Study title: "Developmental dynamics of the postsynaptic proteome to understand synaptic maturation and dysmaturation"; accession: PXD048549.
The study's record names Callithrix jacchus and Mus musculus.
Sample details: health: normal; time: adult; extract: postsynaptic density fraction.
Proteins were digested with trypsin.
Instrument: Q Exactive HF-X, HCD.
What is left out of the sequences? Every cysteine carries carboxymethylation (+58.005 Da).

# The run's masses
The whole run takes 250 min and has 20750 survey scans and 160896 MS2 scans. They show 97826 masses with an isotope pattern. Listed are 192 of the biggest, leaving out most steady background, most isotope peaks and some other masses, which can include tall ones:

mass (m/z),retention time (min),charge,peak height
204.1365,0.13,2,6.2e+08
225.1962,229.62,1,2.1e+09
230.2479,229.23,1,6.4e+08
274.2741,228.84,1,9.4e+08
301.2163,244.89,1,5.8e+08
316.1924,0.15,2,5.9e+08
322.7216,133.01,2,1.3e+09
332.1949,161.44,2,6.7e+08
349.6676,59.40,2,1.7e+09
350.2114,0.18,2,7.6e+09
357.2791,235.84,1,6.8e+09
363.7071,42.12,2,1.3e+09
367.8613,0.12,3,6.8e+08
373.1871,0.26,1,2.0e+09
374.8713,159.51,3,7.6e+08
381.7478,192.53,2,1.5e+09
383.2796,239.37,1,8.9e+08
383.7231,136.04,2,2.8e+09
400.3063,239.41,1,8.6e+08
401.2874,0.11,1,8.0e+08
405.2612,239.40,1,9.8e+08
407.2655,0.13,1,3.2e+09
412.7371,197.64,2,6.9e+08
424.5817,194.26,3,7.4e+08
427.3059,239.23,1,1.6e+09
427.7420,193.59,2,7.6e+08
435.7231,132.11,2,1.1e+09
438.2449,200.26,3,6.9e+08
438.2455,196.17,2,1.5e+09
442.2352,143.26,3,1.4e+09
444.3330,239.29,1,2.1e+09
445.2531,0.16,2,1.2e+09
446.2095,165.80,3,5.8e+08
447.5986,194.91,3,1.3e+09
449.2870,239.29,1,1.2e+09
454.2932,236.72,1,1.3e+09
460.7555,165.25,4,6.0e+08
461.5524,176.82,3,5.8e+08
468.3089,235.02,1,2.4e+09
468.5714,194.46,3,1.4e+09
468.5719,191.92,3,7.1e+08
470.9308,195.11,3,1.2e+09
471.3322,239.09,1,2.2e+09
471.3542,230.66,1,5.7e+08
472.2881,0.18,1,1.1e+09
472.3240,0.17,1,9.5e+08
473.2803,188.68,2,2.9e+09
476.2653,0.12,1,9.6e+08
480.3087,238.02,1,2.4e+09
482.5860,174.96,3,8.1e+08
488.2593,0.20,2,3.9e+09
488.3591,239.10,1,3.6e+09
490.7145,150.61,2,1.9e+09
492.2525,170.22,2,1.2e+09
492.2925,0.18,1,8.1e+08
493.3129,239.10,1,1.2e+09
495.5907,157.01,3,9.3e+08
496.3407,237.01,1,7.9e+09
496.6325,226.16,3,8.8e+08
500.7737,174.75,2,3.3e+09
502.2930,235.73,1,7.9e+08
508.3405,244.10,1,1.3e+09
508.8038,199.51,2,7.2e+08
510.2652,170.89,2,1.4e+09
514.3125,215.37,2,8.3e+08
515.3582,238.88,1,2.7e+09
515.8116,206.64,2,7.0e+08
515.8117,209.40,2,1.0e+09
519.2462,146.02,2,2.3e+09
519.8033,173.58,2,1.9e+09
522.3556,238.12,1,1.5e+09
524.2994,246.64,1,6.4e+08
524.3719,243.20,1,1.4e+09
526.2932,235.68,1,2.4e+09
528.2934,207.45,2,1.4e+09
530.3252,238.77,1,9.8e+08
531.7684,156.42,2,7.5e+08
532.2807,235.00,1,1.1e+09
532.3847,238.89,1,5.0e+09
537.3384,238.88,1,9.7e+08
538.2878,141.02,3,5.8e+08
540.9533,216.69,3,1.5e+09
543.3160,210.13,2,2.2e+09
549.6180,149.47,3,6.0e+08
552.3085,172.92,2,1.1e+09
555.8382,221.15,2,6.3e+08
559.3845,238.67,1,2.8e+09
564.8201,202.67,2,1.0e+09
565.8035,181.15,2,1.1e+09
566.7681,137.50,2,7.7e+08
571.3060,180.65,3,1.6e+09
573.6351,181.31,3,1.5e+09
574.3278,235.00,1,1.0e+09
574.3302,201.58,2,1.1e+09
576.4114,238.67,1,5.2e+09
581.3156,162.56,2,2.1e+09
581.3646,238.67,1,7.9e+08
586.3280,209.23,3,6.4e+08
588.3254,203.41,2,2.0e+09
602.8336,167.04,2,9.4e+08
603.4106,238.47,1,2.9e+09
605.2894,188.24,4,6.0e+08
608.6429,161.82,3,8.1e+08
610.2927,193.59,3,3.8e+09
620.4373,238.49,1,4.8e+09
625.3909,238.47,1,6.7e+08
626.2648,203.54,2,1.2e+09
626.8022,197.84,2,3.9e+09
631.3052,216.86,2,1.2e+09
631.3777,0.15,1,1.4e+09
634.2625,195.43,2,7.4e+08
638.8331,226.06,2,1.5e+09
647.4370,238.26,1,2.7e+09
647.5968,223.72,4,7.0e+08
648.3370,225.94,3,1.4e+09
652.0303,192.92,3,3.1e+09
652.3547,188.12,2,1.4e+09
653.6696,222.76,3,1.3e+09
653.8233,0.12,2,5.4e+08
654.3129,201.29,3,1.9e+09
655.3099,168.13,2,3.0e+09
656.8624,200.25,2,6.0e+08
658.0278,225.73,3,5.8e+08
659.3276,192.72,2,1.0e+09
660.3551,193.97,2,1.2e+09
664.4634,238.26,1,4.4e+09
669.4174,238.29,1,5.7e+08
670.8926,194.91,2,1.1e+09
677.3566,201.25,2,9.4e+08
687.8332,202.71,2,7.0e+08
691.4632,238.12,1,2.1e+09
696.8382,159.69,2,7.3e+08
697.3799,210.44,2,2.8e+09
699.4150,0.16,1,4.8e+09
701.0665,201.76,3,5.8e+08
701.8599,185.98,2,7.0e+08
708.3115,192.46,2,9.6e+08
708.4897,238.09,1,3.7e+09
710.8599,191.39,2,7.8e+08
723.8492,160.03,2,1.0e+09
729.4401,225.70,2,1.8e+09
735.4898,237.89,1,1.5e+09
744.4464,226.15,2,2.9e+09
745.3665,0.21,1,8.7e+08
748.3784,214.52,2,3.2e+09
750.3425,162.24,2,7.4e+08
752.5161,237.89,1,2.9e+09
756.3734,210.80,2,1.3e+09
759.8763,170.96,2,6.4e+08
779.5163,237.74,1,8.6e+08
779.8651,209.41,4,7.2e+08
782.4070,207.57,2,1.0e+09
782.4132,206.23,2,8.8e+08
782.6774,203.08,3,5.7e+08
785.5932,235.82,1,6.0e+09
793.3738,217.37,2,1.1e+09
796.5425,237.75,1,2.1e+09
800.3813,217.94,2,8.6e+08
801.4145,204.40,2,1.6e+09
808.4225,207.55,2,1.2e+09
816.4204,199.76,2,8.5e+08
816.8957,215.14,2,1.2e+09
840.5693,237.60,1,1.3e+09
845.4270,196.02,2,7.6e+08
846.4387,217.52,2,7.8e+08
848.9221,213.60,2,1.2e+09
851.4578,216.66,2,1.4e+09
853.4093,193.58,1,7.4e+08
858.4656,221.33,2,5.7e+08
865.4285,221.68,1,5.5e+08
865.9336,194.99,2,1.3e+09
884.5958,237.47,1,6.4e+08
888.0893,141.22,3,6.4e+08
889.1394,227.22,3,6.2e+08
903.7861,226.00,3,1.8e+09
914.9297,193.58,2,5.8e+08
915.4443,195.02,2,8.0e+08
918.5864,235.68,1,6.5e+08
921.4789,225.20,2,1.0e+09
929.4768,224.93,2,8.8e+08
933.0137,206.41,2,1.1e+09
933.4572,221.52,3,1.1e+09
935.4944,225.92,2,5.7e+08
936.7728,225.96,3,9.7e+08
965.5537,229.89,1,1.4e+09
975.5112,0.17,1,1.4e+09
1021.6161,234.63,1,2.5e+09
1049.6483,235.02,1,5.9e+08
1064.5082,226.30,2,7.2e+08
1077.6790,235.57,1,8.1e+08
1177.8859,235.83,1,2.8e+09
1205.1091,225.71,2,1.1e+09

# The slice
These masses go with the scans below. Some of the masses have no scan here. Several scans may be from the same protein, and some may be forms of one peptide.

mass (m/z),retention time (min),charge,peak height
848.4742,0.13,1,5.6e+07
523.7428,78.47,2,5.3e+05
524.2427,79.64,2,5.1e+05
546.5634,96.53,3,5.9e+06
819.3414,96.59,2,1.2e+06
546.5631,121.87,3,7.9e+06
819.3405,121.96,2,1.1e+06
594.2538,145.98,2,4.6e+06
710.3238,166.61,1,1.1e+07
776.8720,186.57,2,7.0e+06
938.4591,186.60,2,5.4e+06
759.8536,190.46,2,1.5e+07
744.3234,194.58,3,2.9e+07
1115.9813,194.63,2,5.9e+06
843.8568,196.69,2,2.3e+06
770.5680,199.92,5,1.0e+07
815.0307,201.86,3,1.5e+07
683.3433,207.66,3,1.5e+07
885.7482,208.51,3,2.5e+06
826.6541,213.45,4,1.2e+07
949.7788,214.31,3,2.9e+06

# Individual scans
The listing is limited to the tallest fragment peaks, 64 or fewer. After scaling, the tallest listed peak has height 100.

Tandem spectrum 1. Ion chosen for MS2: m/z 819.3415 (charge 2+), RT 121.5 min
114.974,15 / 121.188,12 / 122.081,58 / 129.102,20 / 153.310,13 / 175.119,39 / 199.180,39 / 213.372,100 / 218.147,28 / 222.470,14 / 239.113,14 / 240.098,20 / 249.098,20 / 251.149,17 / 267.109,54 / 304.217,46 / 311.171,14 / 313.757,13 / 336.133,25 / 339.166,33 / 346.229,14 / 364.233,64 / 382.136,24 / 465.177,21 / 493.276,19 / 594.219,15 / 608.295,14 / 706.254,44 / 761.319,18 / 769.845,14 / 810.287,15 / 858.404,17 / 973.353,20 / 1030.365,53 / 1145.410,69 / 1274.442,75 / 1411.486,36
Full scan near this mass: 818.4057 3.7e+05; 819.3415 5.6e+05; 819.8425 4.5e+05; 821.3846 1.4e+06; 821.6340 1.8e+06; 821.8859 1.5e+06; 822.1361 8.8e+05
Sequence: IIHEDGYSEEECR, firm
Source protein: Guanine nucleotide-binding protein G(i) subunit alpha-2 (GNAI2, F6ZZK3)
Fragment annotation: 175.12 -> y1; 199.18 -> a2; 239.11 -> HE-CO internal; 249.10 -> HE-H2O internal; 251.15 -> IH internal; 267.11 -> HE internal; 336.13 -> y2; 346.23 -> b3-H2O; 364.23 -> b3; 382.14 -> HED internal; 465.18 -> y3; 493.28 -> b4; 594.22 -> y4; 608.30 -> b5; 706.25 -> y11²⁺; 810.29 -> y6; 973.35 -> y7; 1030.37 -> y8; 1145.41 -> y9; 1274.44 -> y10; 1411.49 -> y11

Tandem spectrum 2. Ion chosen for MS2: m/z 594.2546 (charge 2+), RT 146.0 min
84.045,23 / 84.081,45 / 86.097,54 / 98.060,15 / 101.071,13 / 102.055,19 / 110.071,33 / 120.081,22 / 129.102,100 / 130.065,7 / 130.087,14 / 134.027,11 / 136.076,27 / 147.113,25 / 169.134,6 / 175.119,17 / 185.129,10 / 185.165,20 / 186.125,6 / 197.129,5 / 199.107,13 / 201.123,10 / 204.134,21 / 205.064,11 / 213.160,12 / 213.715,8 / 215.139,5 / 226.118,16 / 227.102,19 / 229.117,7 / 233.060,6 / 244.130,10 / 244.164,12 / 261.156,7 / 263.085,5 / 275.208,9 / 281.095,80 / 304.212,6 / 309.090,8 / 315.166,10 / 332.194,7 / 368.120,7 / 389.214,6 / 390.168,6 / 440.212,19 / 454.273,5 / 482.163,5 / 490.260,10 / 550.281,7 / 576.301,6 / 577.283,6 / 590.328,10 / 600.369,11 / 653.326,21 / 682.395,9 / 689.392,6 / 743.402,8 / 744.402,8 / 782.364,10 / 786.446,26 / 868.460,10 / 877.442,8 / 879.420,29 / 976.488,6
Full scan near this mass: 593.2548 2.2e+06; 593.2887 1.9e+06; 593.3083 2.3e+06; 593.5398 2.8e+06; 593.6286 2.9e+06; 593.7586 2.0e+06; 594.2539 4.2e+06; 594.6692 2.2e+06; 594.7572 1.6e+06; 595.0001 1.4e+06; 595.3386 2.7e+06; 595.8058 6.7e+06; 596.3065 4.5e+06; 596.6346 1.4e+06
Sequence: CFPEYTGANK, firm
Source protein: Guanine nucleotide-binding protein G(i) subunit alpha-2 (GNAI2, F6ZZK3)
Fragment annotation: 84.05 -> imm E-H2O; 84.08 -> imm K-NH3; 102.06 -> imm E; 120.08 -> imm F; 129.10 -> y1-H2O; 130.09 -> y1-NH3; 134.03 -> a1; 136.08 -> imm Y; 147.11 -> y1; 244.13 -> y2-NH3; 261.16 -> y2; 281.10 -> a2; 309.09 -> b2; 315.17 -> y3-NH3; 332.19 -> y3; 389.21 -> y4; 390.17 -> PEY internal; 440.21 -> y8²⁺; 490.26 -> y5; 653.33 -> y6; 782.36 -> y7; 879.42 -> y8

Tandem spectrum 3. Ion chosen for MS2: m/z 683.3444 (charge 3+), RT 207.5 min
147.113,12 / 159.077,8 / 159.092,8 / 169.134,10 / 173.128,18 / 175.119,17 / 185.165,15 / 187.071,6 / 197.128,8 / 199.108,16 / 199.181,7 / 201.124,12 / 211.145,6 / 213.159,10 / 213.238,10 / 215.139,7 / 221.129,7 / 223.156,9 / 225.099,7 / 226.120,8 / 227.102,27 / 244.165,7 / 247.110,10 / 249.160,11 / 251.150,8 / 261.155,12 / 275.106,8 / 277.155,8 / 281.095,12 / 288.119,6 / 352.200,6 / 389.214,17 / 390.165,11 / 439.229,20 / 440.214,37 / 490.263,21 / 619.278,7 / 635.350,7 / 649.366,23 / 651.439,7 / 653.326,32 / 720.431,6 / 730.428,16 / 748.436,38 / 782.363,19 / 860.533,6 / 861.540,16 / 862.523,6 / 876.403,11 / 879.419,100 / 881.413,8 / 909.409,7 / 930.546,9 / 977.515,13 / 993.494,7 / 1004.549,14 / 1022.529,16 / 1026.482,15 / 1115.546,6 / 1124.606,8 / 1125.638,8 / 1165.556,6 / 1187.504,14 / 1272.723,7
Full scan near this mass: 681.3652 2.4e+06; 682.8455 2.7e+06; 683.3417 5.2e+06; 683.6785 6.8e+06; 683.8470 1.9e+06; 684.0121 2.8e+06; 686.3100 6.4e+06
Compared with scan 2, the neutral mass is about 860.52 Da heavier. Shared peaks include scan 2's y1, y2, y4, y5, y6, y7, y8 and y8²⁺.
Sequence: ITHSPLVICFPEYTGANK, firm
Source protein: Guanine nucleotide-binding protein G(i) subunit alpha-2 (GNAI2, F6ZZK3)
Fragment annotation: 147.11 -> y1; 159.08 -> TG internal; 185.17 -> LV-CO internal; 197.13 -> b2-H2O; 199.11 -> PE-CO internal; 211.15 -> PL internal; 213.16 -> LV internal; 215.14 -> b2; 225.10 -> HS internal; 227.10 -> PE internal; 247.11 -> IC-CO internal; 261.16 -> y2; 275.11 -> IC internal; 352.20 -> b3; 389.21 -> y4; 390.17 -> PEY internal; 439.23 -> b4; 440.21 -> y8²⁺; 490.26 -> y5; 649.37 -> b6; 653.33 -> y6; 730.43 -> b7-H2O; 748.44 -> b7; 782.36 -> y7; 879.42 -> y8; 1022.53 -> b9; 1026.48 -> y9; 1187.50 -> y10

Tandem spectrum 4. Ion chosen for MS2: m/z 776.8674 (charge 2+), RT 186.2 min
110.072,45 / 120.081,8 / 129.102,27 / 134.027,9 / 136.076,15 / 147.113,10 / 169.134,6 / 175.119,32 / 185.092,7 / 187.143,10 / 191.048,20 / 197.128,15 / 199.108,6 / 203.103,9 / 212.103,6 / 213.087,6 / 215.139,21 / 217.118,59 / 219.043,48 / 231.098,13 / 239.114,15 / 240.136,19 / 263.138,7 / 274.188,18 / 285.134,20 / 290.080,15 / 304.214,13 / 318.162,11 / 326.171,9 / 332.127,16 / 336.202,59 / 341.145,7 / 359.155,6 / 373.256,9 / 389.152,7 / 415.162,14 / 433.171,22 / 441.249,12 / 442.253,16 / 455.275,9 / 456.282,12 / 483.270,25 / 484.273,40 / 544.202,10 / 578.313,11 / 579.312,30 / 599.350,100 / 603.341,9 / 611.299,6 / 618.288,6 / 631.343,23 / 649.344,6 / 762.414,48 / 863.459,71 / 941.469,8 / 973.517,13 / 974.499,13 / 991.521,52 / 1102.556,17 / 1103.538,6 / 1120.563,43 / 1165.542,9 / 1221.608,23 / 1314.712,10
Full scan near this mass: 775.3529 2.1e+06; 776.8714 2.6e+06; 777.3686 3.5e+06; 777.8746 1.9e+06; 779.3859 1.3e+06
Sequence: GCLTEQTYPEVVR, firm
Source protein: Serine/threonine-protein phosphatase 2A 56 kDa regulatory subunit (PPP2R5E, F7DEZ3)
Fragment annotation: 136.08 -> imm Y; 175.12 -> y1; 187.14 -> LT-CO internal; 191.05 -> a2; 197.13 -> LT-H2O internal; 203.10 -> TE-CO internal; 213.09 -> TE-H2O internal; 215.14 -> LT internal; 219.04 -> b2; 231.10 -> TE internal; 274.19 -> y2; 326.17 -> PEV internal; 332.13 -> b3; 341.15 -> TEQ-H2O internal; 359.16 -> TEQ internal; 373.26 -> y3; 415.16 -> b4-H2O; 433.17 -> b4; 544.20 -> b5-H2O; 599.35 -> y5; 762.41 -> y6; 863.46 -> y7; 973.52 -> y8-H2O; 974.50 -> y8-NH3; 991.52 -> y8; 1102.56 -> y9-H2O; 1103.54 -> y9-NH3; 1120.56 -> y9; 1221.61 -> y10

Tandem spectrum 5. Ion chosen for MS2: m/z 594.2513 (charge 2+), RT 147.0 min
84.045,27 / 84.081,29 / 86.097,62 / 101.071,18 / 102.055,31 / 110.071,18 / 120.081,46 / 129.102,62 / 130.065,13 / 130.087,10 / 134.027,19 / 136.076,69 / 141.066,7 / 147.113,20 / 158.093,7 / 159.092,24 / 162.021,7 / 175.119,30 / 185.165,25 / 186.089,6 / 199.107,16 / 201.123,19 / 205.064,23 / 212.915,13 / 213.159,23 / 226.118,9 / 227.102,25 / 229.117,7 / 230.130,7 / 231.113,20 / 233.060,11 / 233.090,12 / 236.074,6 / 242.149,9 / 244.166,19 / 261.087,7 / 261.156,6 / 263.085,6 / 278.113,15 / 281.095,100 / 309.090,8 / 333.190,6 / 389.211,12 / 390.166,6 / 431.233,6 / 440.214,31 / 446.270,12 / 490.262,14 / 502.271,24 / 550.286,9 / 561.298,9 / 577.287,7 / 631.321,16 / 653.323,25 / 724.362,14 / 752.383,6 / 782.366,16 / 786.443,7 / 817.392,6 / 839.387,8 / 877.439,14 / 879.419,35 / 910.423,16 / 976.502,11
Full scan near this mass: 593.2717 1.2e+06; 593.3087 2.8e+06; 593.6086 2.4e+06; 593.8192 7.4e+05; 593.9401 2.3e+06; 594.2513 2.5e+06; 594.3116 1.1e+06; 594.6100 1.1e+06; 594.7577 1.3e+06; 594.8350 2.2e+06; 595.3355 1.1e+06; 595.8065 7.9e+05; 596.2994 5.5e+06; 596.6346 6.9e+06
The same precursor as scan 2. Shared peaks include that scan's y1, y2, y4, y5, y6, y7, y8 and y8²⁺.
Sequence: CFPEYTGANK, good
Source protein: Guanine nucleotide-binding protein G(i) subunit alpha-2 (GNAI2, F6ZZK3)
Fragment annotation: 84.05 -> imm E-H2O; 84.08 -> imm K-NH3; 102.06 -> imm E; 120.08 -> imm F; 129.10 -> y1-H2O; 130.09 -> y1-NH3; 134.03 -> a1; 136.08 -> imm Y; 147.11 -> y1; 261.16 -> y2; 281.10 -> a2; 309.09 -> b2; 389.21 -> y4; 390.17 -> PEY internal; 440.21 -> y8²⁺; 490.26 -> y5; 653.32 -> y6; 782.37 -> y7; 879.42 -> y8

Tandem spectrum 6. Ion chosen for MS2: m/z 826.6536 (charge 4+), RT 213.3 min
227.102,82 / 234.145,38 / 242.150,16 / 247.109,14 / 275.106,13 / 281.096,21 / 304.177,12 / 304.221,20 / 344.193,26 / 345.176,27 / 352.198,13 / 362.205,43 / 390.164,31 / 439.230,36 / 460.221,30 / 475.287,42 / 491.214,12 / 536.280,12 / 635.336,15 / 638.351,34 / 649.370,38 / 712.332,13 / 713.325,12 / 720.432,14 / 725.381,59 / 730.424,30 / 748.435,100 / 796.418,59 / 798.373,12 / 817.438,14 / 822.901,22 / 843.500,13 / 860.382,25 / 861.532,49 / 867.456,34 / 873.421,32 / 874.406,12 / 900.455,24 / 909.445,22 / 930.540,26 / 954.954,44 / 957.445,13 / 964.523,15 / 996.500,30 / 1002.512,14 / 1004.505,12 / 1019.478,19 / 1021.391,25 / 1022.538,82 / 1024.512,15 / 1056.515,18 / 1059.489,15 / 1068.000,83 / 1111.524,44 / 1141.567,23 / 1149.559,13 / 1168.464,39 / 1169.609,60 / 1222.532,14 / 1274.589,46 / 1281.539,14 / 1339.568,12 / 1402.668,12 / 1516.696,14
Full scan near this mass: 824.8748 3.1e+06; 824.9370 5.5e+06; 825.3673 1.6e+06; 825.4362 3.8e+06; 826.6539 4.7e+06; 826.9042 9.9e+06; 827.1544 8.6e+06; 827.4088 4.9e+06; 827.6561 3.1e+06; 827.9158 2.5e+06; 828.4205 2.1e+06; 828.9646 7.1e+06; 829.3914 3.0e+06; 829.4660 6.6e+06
Compared with scan 3, this peptide measures about 1255.57 Da heavier. Shared peaks include scan 3's b3, b4, b6, b7 and b9. Moved by the same mass, divided by the ion's charge: that scan's y1 to 1402.67 (y12 here), y8²⁺ to 1068.00 (y19²⁺ here).
Sequence: ITHSPLVICFPEYTGANKYDEAASYIQSK, firm
Source protein: Guanine nucleotide-binding protein G(i) subunit alpha-2 (GNAI2, F6ZZK3)
Fragment annotation: 227.10 -> PE internal; 234.15 -> y2; 242.15 -> IQ internal; 247.11 -> IC-CO internal; 275.11 -> IC internal; 344.19 -> y3-H2O; 345.18 -> y3-NH3; 352.20 -> b3; 362.21 -> y3; 390.16 -> PEY internal; 439.23 -> b4; 475.29 -> y4; 491.21 -> PEYT internal; 536.28 -> b5; 638.35 -> y5; 649.37 -> b6; 712.33 -> y19³⁺; 725.38 -> y6; 730.42 -> b7-H2O; 748.44 -> b7; 796.42 -> y7; 822.90 -> y15²⁺; 843.50 -> b8-H2O; 861.53 -> b8; 867.46 -> y8; 873.42 -> y16²⁺; 954.95 -> y17²⁺; 996.50 -> y9; 1019.48 -> y18²⁺; 1022.54 -> b9; 1059.49 -> y19-NH3²⁺; 1068.00 -> y19²⁺; 1111.52 -> y10; 1169.61 -> b10; 1274.59 -> y11; 1402.67 -> y12
Looks chimeric with: ASLTLFCPEEGDWK [z=2] - 860.38 -> y7; 1021.39 -> y8; 1168.46 -> y9; 1281.54 -> y10

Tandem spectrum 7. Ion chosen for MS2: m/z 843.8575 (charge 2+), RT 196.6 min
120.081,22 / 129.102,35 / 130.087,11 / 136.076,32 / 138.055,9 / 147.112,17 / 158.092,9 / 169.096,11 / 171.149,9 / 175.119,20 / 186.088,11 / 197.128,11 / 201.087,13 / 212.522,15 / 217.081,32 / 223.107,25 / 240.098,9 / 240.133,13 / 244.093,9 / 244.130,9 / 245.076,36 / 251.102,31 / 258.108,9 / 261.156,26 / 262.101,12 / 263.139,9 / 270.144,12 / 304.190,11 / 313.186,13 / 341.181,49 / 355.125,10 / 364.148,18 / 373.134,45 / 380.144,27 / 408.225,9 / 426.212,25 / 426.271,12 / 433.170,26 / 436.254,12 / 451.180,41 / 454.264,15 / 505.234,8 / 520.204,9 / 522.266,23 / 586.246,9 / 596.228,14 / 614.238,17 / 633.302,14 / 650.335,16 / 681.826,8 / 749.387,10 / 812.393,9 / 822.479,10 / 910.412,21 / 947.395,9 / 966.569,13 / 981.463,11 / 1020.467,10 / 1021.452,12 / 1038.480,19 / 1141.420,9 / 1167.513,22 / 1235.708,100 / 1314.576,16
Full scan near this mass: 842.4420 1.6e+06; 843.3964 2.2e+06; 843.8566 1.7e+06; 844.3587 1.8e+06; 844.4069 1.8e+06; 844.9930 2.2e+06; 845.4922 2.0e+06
Sequence: DEQFEQCVQNFNK, firm
Source protein: Myc box-dependent-interacting protein 1 (Bin1, O08539, Mus musculus)
Fragment annotation: 120.08 -> imm F; 129.10 -> y1-H2O; 130.09 -> y1-NH3; 147.11 -> y1; 217.08 -> a2; 244.13 -> y2-NH3; 245.08 -> b2; 261.16 -> y2; 355.13 -> b3-H2O; 373.13 -> b3; 408.23 -> y3; 505.23 -> y4-NH3; 520.20 -> b4; 522.27 -> y4; 633.30 -> y5-NH3; 650.34 -> y5; 749.39 -> y6; 910.41 -> y7; 1021.45 -> y8-NH3; 1038.48 -> y8; 1167.51 -> y9; 1314.58 -> y10

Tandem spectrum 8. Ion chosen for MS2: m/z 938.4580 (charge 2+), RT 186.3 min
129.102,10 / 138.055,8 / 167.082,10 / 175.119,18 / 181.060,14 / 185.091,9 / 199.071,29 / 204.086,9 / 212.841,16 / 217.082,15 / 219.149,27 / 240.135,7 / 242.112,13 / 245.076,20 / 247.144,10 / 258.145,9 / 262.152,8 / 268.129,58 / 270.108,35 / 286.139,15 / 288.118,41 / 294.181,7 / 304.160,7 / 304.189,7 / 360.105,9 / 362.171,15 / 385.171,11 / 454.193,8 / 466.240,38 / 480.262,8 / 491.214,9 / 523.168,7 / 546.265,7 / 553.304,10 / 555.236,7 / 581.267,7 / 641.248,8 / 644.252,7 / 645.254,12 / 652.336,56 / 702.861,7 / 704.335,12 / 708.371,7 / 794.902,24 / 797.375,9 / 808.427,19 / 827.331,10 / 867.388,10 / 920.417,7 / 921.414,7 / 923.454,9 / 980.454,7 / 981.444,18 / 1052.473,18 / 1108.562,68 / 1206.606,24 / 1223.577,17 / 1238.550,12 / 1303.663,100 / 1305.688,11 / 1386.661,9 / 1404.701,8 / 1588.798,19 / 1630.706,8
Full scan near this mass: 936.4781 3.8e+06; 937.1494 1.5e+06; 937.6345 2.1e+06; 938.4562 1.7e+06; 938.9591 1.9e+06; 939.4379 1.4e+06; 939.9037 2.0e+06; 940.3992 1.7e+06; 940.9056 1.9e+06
Sequence: [Acetyl]-SSAPSTPPSVDKVDGFSR, firm
Source protein: Serine/threonine-protein phosphatase 2A 56 kDa regulatory subunit (PPP2R5E, F7DEZ3)
Fragment annotation: 167.08 -> PS-H2O internal; 175.12 -> y1; 185.09 -> PS internal; 199.07 -> b2-H2O; 217.08 -> b2; 262.15 -> y2; 268.13 -> PST-H2O internal; 270.11 -> b3-H2O; 286.14 -> PST internal; 288.12 -> b3; 385.17 -> b4; 454.19 -> b5-H2O; 466.24 -> y4; 555.24 -> b6-H2O; 581.27 -> y5; 652.34 -> y12²⁺; 702.86 -> y13²⁺; 794.90 -> y15²⁺; 808.43 -> y7; 923.45 -> y8; 1206.61 -> y11; 1303.66 -> y12; 1404.70 -> y13; 1588.80 -> y15

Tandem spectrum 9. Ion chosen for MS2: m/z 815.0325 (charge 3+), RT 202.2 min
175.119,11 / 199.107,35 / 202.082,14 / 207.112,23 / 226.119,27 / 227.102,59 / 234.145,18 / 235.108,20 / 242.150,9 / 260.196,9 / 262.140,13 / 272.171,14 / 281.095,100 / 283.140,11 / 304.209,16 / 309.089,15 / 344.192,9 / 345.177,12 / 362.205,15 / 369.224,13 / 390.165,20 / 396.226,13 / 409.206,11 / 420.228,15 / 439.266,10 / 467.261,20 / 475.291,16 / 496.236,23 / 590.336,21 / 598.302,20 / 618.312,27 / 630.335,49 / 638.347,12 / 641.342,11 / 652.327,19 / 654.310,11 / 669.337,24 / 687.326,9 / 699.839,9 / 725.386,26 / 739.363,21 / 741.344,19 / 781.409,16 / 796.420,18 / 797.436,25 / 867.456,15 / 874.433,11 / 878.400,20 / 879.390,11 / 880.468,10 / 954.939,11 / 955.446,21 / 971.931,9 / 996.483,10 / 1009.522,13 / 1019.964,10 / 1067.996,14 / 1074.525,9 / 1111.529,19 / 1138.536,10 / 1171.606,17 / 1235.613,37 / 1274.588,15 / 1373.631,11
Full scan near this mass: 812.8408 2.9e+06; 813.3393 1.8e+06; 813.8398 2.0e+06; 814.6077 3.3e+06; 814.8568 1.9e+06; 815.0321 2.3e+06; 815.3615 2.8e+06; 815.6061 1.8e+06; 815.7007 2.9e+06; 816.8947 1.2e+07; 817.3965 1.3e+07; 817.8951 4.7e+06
Relative to scan 6, this peptide measures about 860.51 Da lighter. Recurring here: scan 6's y6, y7, y8, y9, y10, y11, y17²⁺ and y19²⁺.
Sequence: CFPEYTGANKYDEAASYIQSK, firm
Source protein: Guanine nucleotide-binding protein G(i) subunit alpha-2 (GNAI2, F6ZZK3)
Fragment annotation: 234.15 -> y2; 281.10 -> a2; 309.09 -> b2; 344.19 -> y3-H2O; 345.18 -> y3-NH3; 362.21 -> y3; 390.17 -> PEY internal; 475.29 -> y4; 638.35 -> y5; 725.39 -> y6; 796.42 -> y7; 867.46 -> y8; 954.94 -> y17²⁺; 955.45 -> y17²⁺ isotope; 996.48 -> y9; 1068.00 -> y19²⁺; 1111.53 -> y10; 1274.59 -> y11

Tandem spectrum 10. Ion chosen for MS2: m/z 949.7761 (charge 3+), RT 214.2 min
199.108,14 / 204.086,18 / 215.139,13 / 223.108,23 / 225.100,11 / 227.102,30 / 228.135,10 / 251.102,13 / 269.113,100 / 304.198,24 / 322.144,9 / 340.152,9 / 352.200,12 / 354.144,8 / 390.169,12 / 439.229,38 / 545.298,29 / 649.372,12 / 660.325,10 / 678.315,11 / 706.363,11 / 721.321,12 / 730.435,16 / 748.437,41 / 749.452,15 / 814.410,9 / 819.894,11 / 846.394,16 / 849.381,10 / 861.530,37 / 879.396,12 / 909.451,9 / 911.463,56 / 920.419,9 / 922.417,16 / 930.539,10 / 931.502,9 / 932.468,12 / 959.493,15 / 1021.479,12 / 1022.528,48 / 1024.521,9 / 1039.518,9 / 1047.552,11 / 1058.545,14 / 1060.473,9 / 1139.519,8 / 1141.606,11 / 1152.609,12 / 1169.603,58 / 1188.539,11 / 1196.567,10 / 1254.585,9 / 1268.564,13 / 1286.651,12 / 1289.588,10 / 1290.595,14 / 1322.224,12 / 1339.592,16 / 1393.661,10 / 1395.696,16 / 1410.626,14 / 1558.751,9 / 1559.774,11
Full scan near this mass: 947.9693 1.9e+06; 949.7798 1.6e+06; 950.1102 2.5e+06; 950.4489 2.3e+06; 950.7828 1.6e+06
Compared with scan 6, this peptide measures about 456.28 Da lighter. The peaks in common include scan 6's b3, b4, b6, b7, b8, b9 and b10.
Sequence: ITHSPLVICFPEYTGANKYDEAASY, firm
Source protein: Guanine nucleotide-binding protein G(i) subunit alpha-2 (GNAI2, F6ZZK3)
Fragment annotation: 199.11 -> PE-CO internal; 215.14 -> b2; 225.10 -> HS internal; 227.10 -> PE internal; 251.10 -> y2-H2O; 269.11 -> y2; 322.14 -> y3-H2O; 340.15 -> y3; 352.20 -> b3; 390.17 -> PEY internal; 439.23 -> b4; 649.37 -> b6; 730.44 -> b7-H2O; 748.44 -> b7; 861.53 -> b8; 1022.53 -> b9; 1060.47 -> y9; 1141.61 -> a10; 1169.60 -> b10; 1188.54 -> y11; 1254.59 -> b22²⁺; 1289.59 -> y12; 1290.60 -> y12 isotope; 1395.70 -> b12; 1558.75 -> b13

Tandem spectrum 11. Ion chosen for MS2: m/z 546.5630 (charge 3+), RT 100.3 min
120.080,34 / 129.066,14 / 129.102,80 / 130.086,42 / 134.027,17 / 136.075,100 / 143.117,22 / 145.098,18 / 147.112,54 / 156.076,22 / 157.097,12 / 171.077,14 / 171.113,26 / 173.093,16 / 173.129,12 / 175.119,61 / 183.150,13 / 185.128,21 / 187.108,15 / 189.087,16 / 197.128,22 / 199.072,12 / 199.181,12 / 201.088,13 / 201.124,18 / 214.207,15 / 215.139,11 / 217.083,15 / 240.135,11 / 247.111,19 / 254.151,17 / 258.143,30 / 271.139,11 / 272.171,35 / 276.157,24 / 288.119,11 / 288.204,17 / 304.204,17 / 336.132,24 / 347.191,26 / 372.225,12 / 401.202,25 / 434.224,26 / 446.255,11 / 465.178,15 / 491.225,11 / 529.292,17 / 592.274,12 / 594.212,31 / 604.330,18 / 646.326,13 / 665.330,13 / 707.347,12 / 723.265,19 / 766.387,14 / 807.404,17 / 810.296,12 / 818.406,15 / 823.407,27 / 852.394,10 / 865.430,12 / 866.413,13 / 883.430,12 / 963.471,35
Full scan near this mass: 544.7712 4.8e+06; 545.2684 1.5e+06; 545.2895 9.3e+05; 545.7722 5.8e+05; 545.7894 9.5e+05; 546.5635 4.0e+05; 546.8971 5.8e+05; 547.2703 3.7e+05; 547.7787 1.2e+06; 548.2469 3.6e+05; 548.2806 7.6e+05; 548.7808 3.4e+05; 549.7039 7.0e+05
Same neutral mass as scan 1, at another charge, but 21 min earlier. Recurring here: that scan's y1, y2, y3, y4 and y6.
Sequence: IIHEDGYSEEECR, firm
Source protein: Guanine nucleotide-binding protein G(i) subunit alpha-2 (GNAI2, F6ZZK3)
Fragment annotation: 136.08 -> imm Y; 175.12 -> y1; 199.18 -> a2; 336.13 -> y2; 465.18 -> y3; 594.21 -> y4; 665.33 -> b6; 723.27 -> y5; 810.30 -> y6

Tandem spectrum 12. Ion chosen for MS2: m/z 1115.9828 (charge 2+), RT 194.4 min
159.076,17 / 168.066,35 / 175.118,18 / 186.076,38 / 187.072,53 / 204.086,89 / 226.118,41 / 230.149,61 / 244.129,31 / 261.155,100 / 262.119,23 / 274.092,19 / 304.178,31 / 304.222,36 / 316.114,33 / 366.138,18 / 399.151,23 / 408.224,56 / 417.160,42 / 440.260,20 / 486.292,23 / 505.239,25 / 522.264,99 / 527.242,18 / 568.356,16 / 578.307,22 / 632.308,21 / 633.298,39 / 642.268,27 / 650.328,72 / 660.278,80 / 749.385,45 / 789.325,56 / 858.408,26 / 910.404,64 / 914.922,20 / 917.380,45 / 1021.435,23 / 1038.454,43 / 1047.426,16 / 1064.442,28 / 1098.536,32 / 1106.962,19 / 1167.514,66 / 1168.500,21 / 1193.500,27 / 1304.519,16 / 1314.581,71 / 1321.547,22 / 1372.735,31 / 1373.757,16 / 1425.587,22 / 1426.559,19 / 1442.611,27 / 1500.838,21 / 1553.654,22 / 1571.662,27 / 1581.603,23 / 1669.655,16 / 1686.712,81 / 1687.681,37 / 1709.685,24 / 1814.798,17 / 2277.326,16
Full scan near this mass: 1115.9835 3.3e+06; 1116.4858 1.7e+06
Relative to scan 7, the neutral mass is about 544.25 Da heavier. The peaks in common include that scan's y2, y3, y4, y5, y6, y7, y9 and y10. Moved by the same mass: scan 7's b2 to 789.33 (b7 here), b3 to 917.38 (b8 here), b4 to 1064.44 (b9 here).
Sequence: ADETKDEQFEQCVQNFNK, firm
Source protein: Myc box-dependent-interacting protein 1 (Bin1, O08539, Mus musculus)
Fragment annotation: 159.08 -> a2; 187.07 -> b2; 230.15 -> TK internal; 244.13 -> y2-NH3; 261.16 -> y2; 262.12 -> NF internal; 316.11 -> b3; 399.15 -> b4-H2O; 408.22 -> y3; 417.16 -> b4; 505.24 -> y4-NH3; 522.26 -> y4; 527.24 -> b5-H2O; 633.30 -> y5-NH3; 642.27 -> b6-H2O; 650.33 -> y5; 660.28 -> b6; 749.39 -> y6; 789.33 -> b7; 910.40 -> y7; 917.38 -> b8; 1021.44 -> y8-NH3; 1038.45 -> y8; 1047.43 -> b9-NH3; 1064.44 -> b9; 1106.96 -> parent-H2O²⁺; 1167.51 -> y9; 1193.50 -> b10; 1304.52 -> b11-NH3; 1314.58 -> y10; 1321.55 -> b11; 1425.59 -> y11-NH3; 1442.61 -> y11; 1553.65 -> y12-H2O; 1571.66 -> y12; 1669.66 -> y13-NH3; 1686.71 -> y13; 1709.69 -> b14; 1814.80 -> y14

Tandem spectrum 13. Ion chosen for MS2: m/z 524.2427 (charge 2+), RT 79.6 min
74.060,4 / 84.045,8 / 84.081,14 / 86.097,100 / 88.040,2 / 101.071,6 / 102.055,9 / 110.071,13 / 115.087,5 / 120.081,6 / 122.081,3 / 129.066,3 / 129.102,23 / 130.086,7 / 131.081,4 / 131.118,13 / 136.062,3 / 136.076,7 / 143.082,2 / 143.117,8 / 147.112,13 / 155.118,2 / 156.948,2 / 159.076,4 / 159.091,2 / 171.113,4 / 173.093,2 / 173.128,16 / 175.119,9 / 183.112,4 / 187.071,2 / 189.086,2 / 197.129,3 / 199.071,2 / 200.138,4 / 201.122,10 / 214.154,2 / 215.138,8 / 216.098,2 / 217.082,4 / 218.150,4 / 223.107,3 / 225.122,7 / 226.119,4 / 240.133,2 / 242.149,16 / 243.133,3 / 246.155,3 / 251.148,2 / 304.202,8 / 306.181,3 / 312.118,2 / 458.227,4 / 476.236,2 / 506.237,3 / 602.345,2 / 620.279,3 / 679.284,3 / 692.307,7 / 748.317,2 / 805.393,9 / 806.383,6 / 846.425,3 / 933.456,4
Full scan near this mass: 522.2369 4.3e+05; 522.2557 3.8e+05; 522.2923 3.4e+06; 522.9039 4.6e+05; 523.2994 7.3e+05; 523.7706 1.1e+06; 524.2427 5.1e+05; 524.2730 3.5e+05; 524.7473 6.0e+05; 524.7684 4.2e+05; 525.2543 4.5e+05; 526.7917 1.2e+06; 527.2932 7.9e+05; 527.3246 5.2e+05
Sequence: AAPQWCQGK as its M+1 isotope, tentative
Source protein: Myc box-dependent-interacting protein 1 (Bin1, O08539, Mus musculus), if the peptide is right
Fragment annotation: 84.05 -> imm Q-NH3; 84.08 -> imm K-NH3; 101.07 -> imm Q; 115.09 -> a2; 129.10 -> y1-H2O; 130.09 -> y1-NH3; 143.08 -> b2; 147.11 -> y1; 159.09 -> imm W; 240.13 -> b3; 679.28 -> y5

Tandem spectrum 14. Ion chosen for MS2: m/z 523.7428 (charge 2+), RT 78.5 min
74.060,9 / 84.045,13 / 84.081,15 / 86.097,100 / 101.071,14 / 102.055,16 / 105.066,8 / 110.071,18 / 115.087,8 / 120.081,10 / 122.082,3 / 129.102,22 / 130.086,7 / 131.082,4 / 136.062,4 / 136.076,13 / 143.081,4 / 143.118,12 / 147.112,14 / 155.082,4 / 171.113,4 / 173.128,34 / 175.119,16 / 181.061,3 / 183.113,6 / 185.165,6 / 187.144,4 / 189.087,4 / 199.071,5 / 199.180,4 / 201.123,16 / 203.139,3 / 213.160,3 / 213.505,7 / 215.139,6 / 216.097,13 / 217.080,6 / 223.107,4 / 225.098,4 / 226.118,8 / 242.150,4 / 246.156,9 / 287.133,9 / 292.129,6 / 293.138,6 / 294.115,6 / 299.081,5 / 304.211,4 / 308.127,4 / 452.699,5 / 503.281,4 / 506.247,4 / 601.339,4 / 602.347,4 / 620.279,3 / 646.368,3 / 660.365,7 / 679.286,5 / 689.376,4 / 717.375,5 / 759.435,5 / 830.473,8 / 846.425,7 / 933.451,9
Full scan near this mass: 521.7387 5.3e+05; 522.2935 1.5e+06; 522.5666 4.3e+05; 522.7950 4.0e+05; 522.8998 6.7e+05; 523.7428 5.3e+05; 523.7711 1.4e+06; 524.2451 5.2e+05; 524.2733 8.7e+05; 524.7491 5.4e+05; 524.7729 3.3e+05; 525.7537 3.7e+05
Sequence: AAPQWCQGK, good
Source protein: Myc box-dependent-interacting protein 1 (Bin1, O08539, Mus musculus)
Fragment annotation: 84.05 -> imm Q-NH3; 84.08 -> imm K-NH3; 101.07 -> imm Q; 115.09 -> a2; 129.10 -> y1-H2O; 130.09 -> y1-NH3; 143.08 -> b2; 147.11 -> y1; 452.70 -> y7²⁺; 679.29 -> y5
Looks chimeric with: LSEDVEQVK [z=2] - 201.12 -> b2; 503.28 -> y4; 602.35 -> y5; 717.38 -> y6; 846.43 -> y7; 933.45 -> y8

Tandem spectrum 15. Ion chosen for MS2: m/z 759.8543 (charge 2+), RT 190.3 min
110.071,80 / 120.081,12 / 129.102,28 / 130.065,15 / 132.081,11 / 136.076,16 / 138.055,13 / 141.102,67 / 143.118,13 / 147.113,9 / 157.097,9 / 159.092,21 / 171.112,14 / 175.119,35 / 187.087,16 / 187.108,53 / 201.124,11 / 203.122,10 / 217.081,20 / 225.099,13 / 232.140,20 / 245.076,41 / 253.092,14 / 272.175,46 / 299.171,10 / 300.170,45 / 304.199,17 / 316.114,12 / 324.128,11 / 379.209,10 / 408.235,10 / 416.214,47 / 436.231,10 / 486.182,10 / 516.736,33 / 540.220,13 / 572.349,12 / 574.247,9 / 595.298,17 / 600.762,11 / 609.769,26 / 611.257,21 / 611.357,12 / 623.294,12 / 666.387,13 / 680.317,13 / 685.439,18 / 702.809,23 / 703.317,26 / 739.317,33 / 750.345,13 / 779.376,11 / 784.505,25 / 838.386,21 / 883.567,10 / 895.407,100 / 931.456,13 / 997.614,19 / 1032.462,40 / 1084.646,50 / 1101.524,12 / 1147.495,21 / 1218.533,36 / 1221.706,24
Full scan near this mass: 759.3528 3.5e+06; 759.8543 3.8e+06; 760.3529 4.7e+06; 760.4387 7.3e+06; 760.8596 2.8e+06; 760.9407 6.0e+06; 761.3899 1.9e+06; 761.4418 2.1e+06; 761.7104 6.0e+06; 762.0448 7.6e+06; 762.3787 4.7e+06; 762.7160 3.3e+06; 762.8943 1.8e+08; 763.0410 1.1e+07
Sequence: LWADHGVQACFGR as its M+1 isotope, firm
Source protein: Guanine nucleotide-binding protein G(i) subunit alpha-2 (GNAI2, F6ZZK3)
Fragment annotation: 110.07 -> imm H; 120.08 -> imm F; 129.10 -> GV-CO internal; 157.10 -> GV internal; 159.09 -> imm W; 175.12 -> y1; 225.10 -> DH-CO internal; 232.14 -> y2; 253.09 -> DH internal; 272.18 -> a2; 299.17 -> VQA internal; 300.17 -> b2; 324.13 -> ADH internal; 379.21 -> y3; 516.74 -> y9²⁺; 540.22 -> y4; 574.25 -> y10²⁺; 595.30 -> a5; 600.76 -> y11-H2O²⁺; 609.77 -> y11²⁺; 611.26 -> y5; 623.29 -> b5; 680.32 -> b6; 702.81 -> y12²⁺; 703.32 -> y12²⁺ isotope; 739.32 -> y6; 750.35 -> parent-H2O²⁺; 779.38 -> b7; 838.39 -> y7; 895.41 -> y8; 1032.46 -> y9; 1147.50 -> y10; 1218.53 -> y11

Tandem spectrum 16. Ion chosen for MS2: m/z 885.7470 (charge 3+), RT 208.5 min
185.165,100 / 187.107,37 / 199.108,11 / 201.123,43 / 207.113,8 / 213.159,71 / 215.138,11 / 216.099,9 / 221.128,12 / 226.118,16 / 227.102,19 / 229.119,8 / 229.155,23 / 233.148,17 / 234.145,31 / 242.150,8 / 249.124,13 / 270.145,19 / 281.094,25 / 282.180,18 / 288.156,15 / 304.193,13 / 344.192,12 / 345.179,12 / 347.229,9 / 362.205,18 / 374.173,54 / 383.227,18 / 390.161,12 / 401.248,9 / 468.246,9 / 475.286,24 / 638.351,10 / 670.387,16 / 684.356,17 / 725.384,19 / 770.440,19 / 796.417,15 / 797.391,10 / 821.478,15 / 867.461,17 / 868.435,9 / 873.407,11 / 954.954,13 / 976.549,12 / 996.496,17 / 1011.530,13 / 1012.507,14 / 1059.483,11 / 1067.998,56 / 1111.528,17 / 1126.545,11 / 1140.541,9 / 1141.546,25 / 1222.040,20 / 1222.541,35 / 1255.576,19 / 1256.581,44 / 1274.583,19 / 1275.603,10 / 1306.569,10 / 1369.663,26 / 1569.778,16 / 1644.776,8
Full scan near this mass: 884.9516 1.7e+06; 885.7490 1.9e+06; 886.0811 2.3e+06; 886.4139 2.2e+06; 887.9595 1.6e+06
Relative to scan 9, the neutral mass is about 212.14 Da heavier. The peaks in common include that scan's y6, y7, y8, y9, y10, y11, y17²⁺ and y19²⁺.
Sequence: VICFPEYTGANKYDEAASYIQSK, firm
Source protein: Guanine nucleotide-binding protein G(i) subunit alpha-2 (GNAI2, F6ZZK3)
Fragment annotation: 185.17 -> a2; 199.11 -> PE-CO internal; 213.16 -> b2; 216.10 -> QS internal; 227.10 -> PE internal; 234.15 -> y2; 242.15 -> IQ internal; 344.19 -> y3-H2O; 345.18 -> y3-NH3; 362.21 -> y3; 374.17 -> b3; 475.29 -> y4; 638.35 -> y5; 725.38 -> y6; 796.42 -> y7; 867.46 -> y8; 873.41 -> y16²⁺; 954.95 -> y17²⁺; 996.50 -> y9; 1059.48 -> y19-NH3²⁺; 1068.00 -> y19²⁺; 1111.53 -> y10; 1141.55 -> y20²⁺; 1222.04 -> y21²⁺; 1222.54 -> y21²⁺ isotope; 1256.58 -> y11-H2O; 1274.58 -> y11; 1644.78 -> y15

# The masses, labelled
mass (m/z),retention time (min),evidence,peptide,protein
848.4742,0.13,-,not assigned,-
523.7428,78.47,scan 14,AAPQWCQGK,Bin1
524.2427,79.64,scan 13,AAPQWCQGK as its M+1 isotope (only a guess),"Bin1, if the peptide is right"
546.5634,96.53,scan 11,IIHEDGYSEEECR,GNAI2
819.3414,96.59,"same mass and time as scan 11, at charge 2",IIHEDGYSEEECR,GNAI2
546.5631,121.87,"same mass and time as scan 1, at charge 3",IIHEDGYSEEECR,GNAI2
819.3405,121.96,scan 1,IIHEDGYSEEECR,GNAI2
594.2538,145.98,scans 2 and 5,CFPEYTGANK,GNAI2
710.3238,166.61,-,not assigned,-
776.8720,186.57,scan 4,GCLTEQTYPEVVR,PPP2R5E
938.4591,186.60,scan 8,[Acetyl]-SSAPSTPPSVDKVDGFSR,PPP2R5E
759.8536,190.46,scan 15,LWADHGVQACFGR as its M+1 isotope,GNAI2
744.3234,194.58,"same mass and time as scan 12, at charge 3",ADETKDEQFEQCVQNFNK,Bin1
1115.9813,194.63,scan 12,ADETKDEQFEQCVQNFNK,Bin1
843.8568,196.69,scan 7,DEQFEQCVQNFNK,Bin1
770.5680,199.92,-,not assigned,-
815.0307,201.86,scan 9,CFPEYTGANKYDEAASYIQSK,GNAI2
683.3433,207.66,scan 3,ITHSPLVICFPEYTGANK,GNAI2
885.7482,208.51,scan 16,VICFPEYTGANKYDEAASYIQSK,GNAI2
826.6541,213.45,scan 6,ITHSPLVICFPEYTGANKYDEAASYIQSK,GNAI2
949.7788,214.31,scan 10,ITHSPLVICFPEYTGANKYDEAASY,GNAI2

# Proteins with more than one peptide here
- Scans 1, 2, 3, 5, 6, 9, 10, 11, 15 and 16: 8 peptides of Guanine nucleotide-binding protein G(i) subunit alpha-2 (GNAI2, F6ZZK3). These scans cover residues 55-67, 131-143 and 279-307 of its 355 residues.
- Scans 4 and 8: 2 peptides of Serine/threonine-protein phosphatase 2A 56 kDa regulatory subunit (PPP2R5E, F7DEZ3). These scans cover residues 2-19 and 105-117 of its 467 residues.
- Scans 7, 12 and 14: 3 peptides of Myc box-dependent-interacting protein 1 (Bin1, O08539, Mus musculus). These scans cover residues 36-53 and 181-189 of its 588 residues. Scan 13 may belong here too.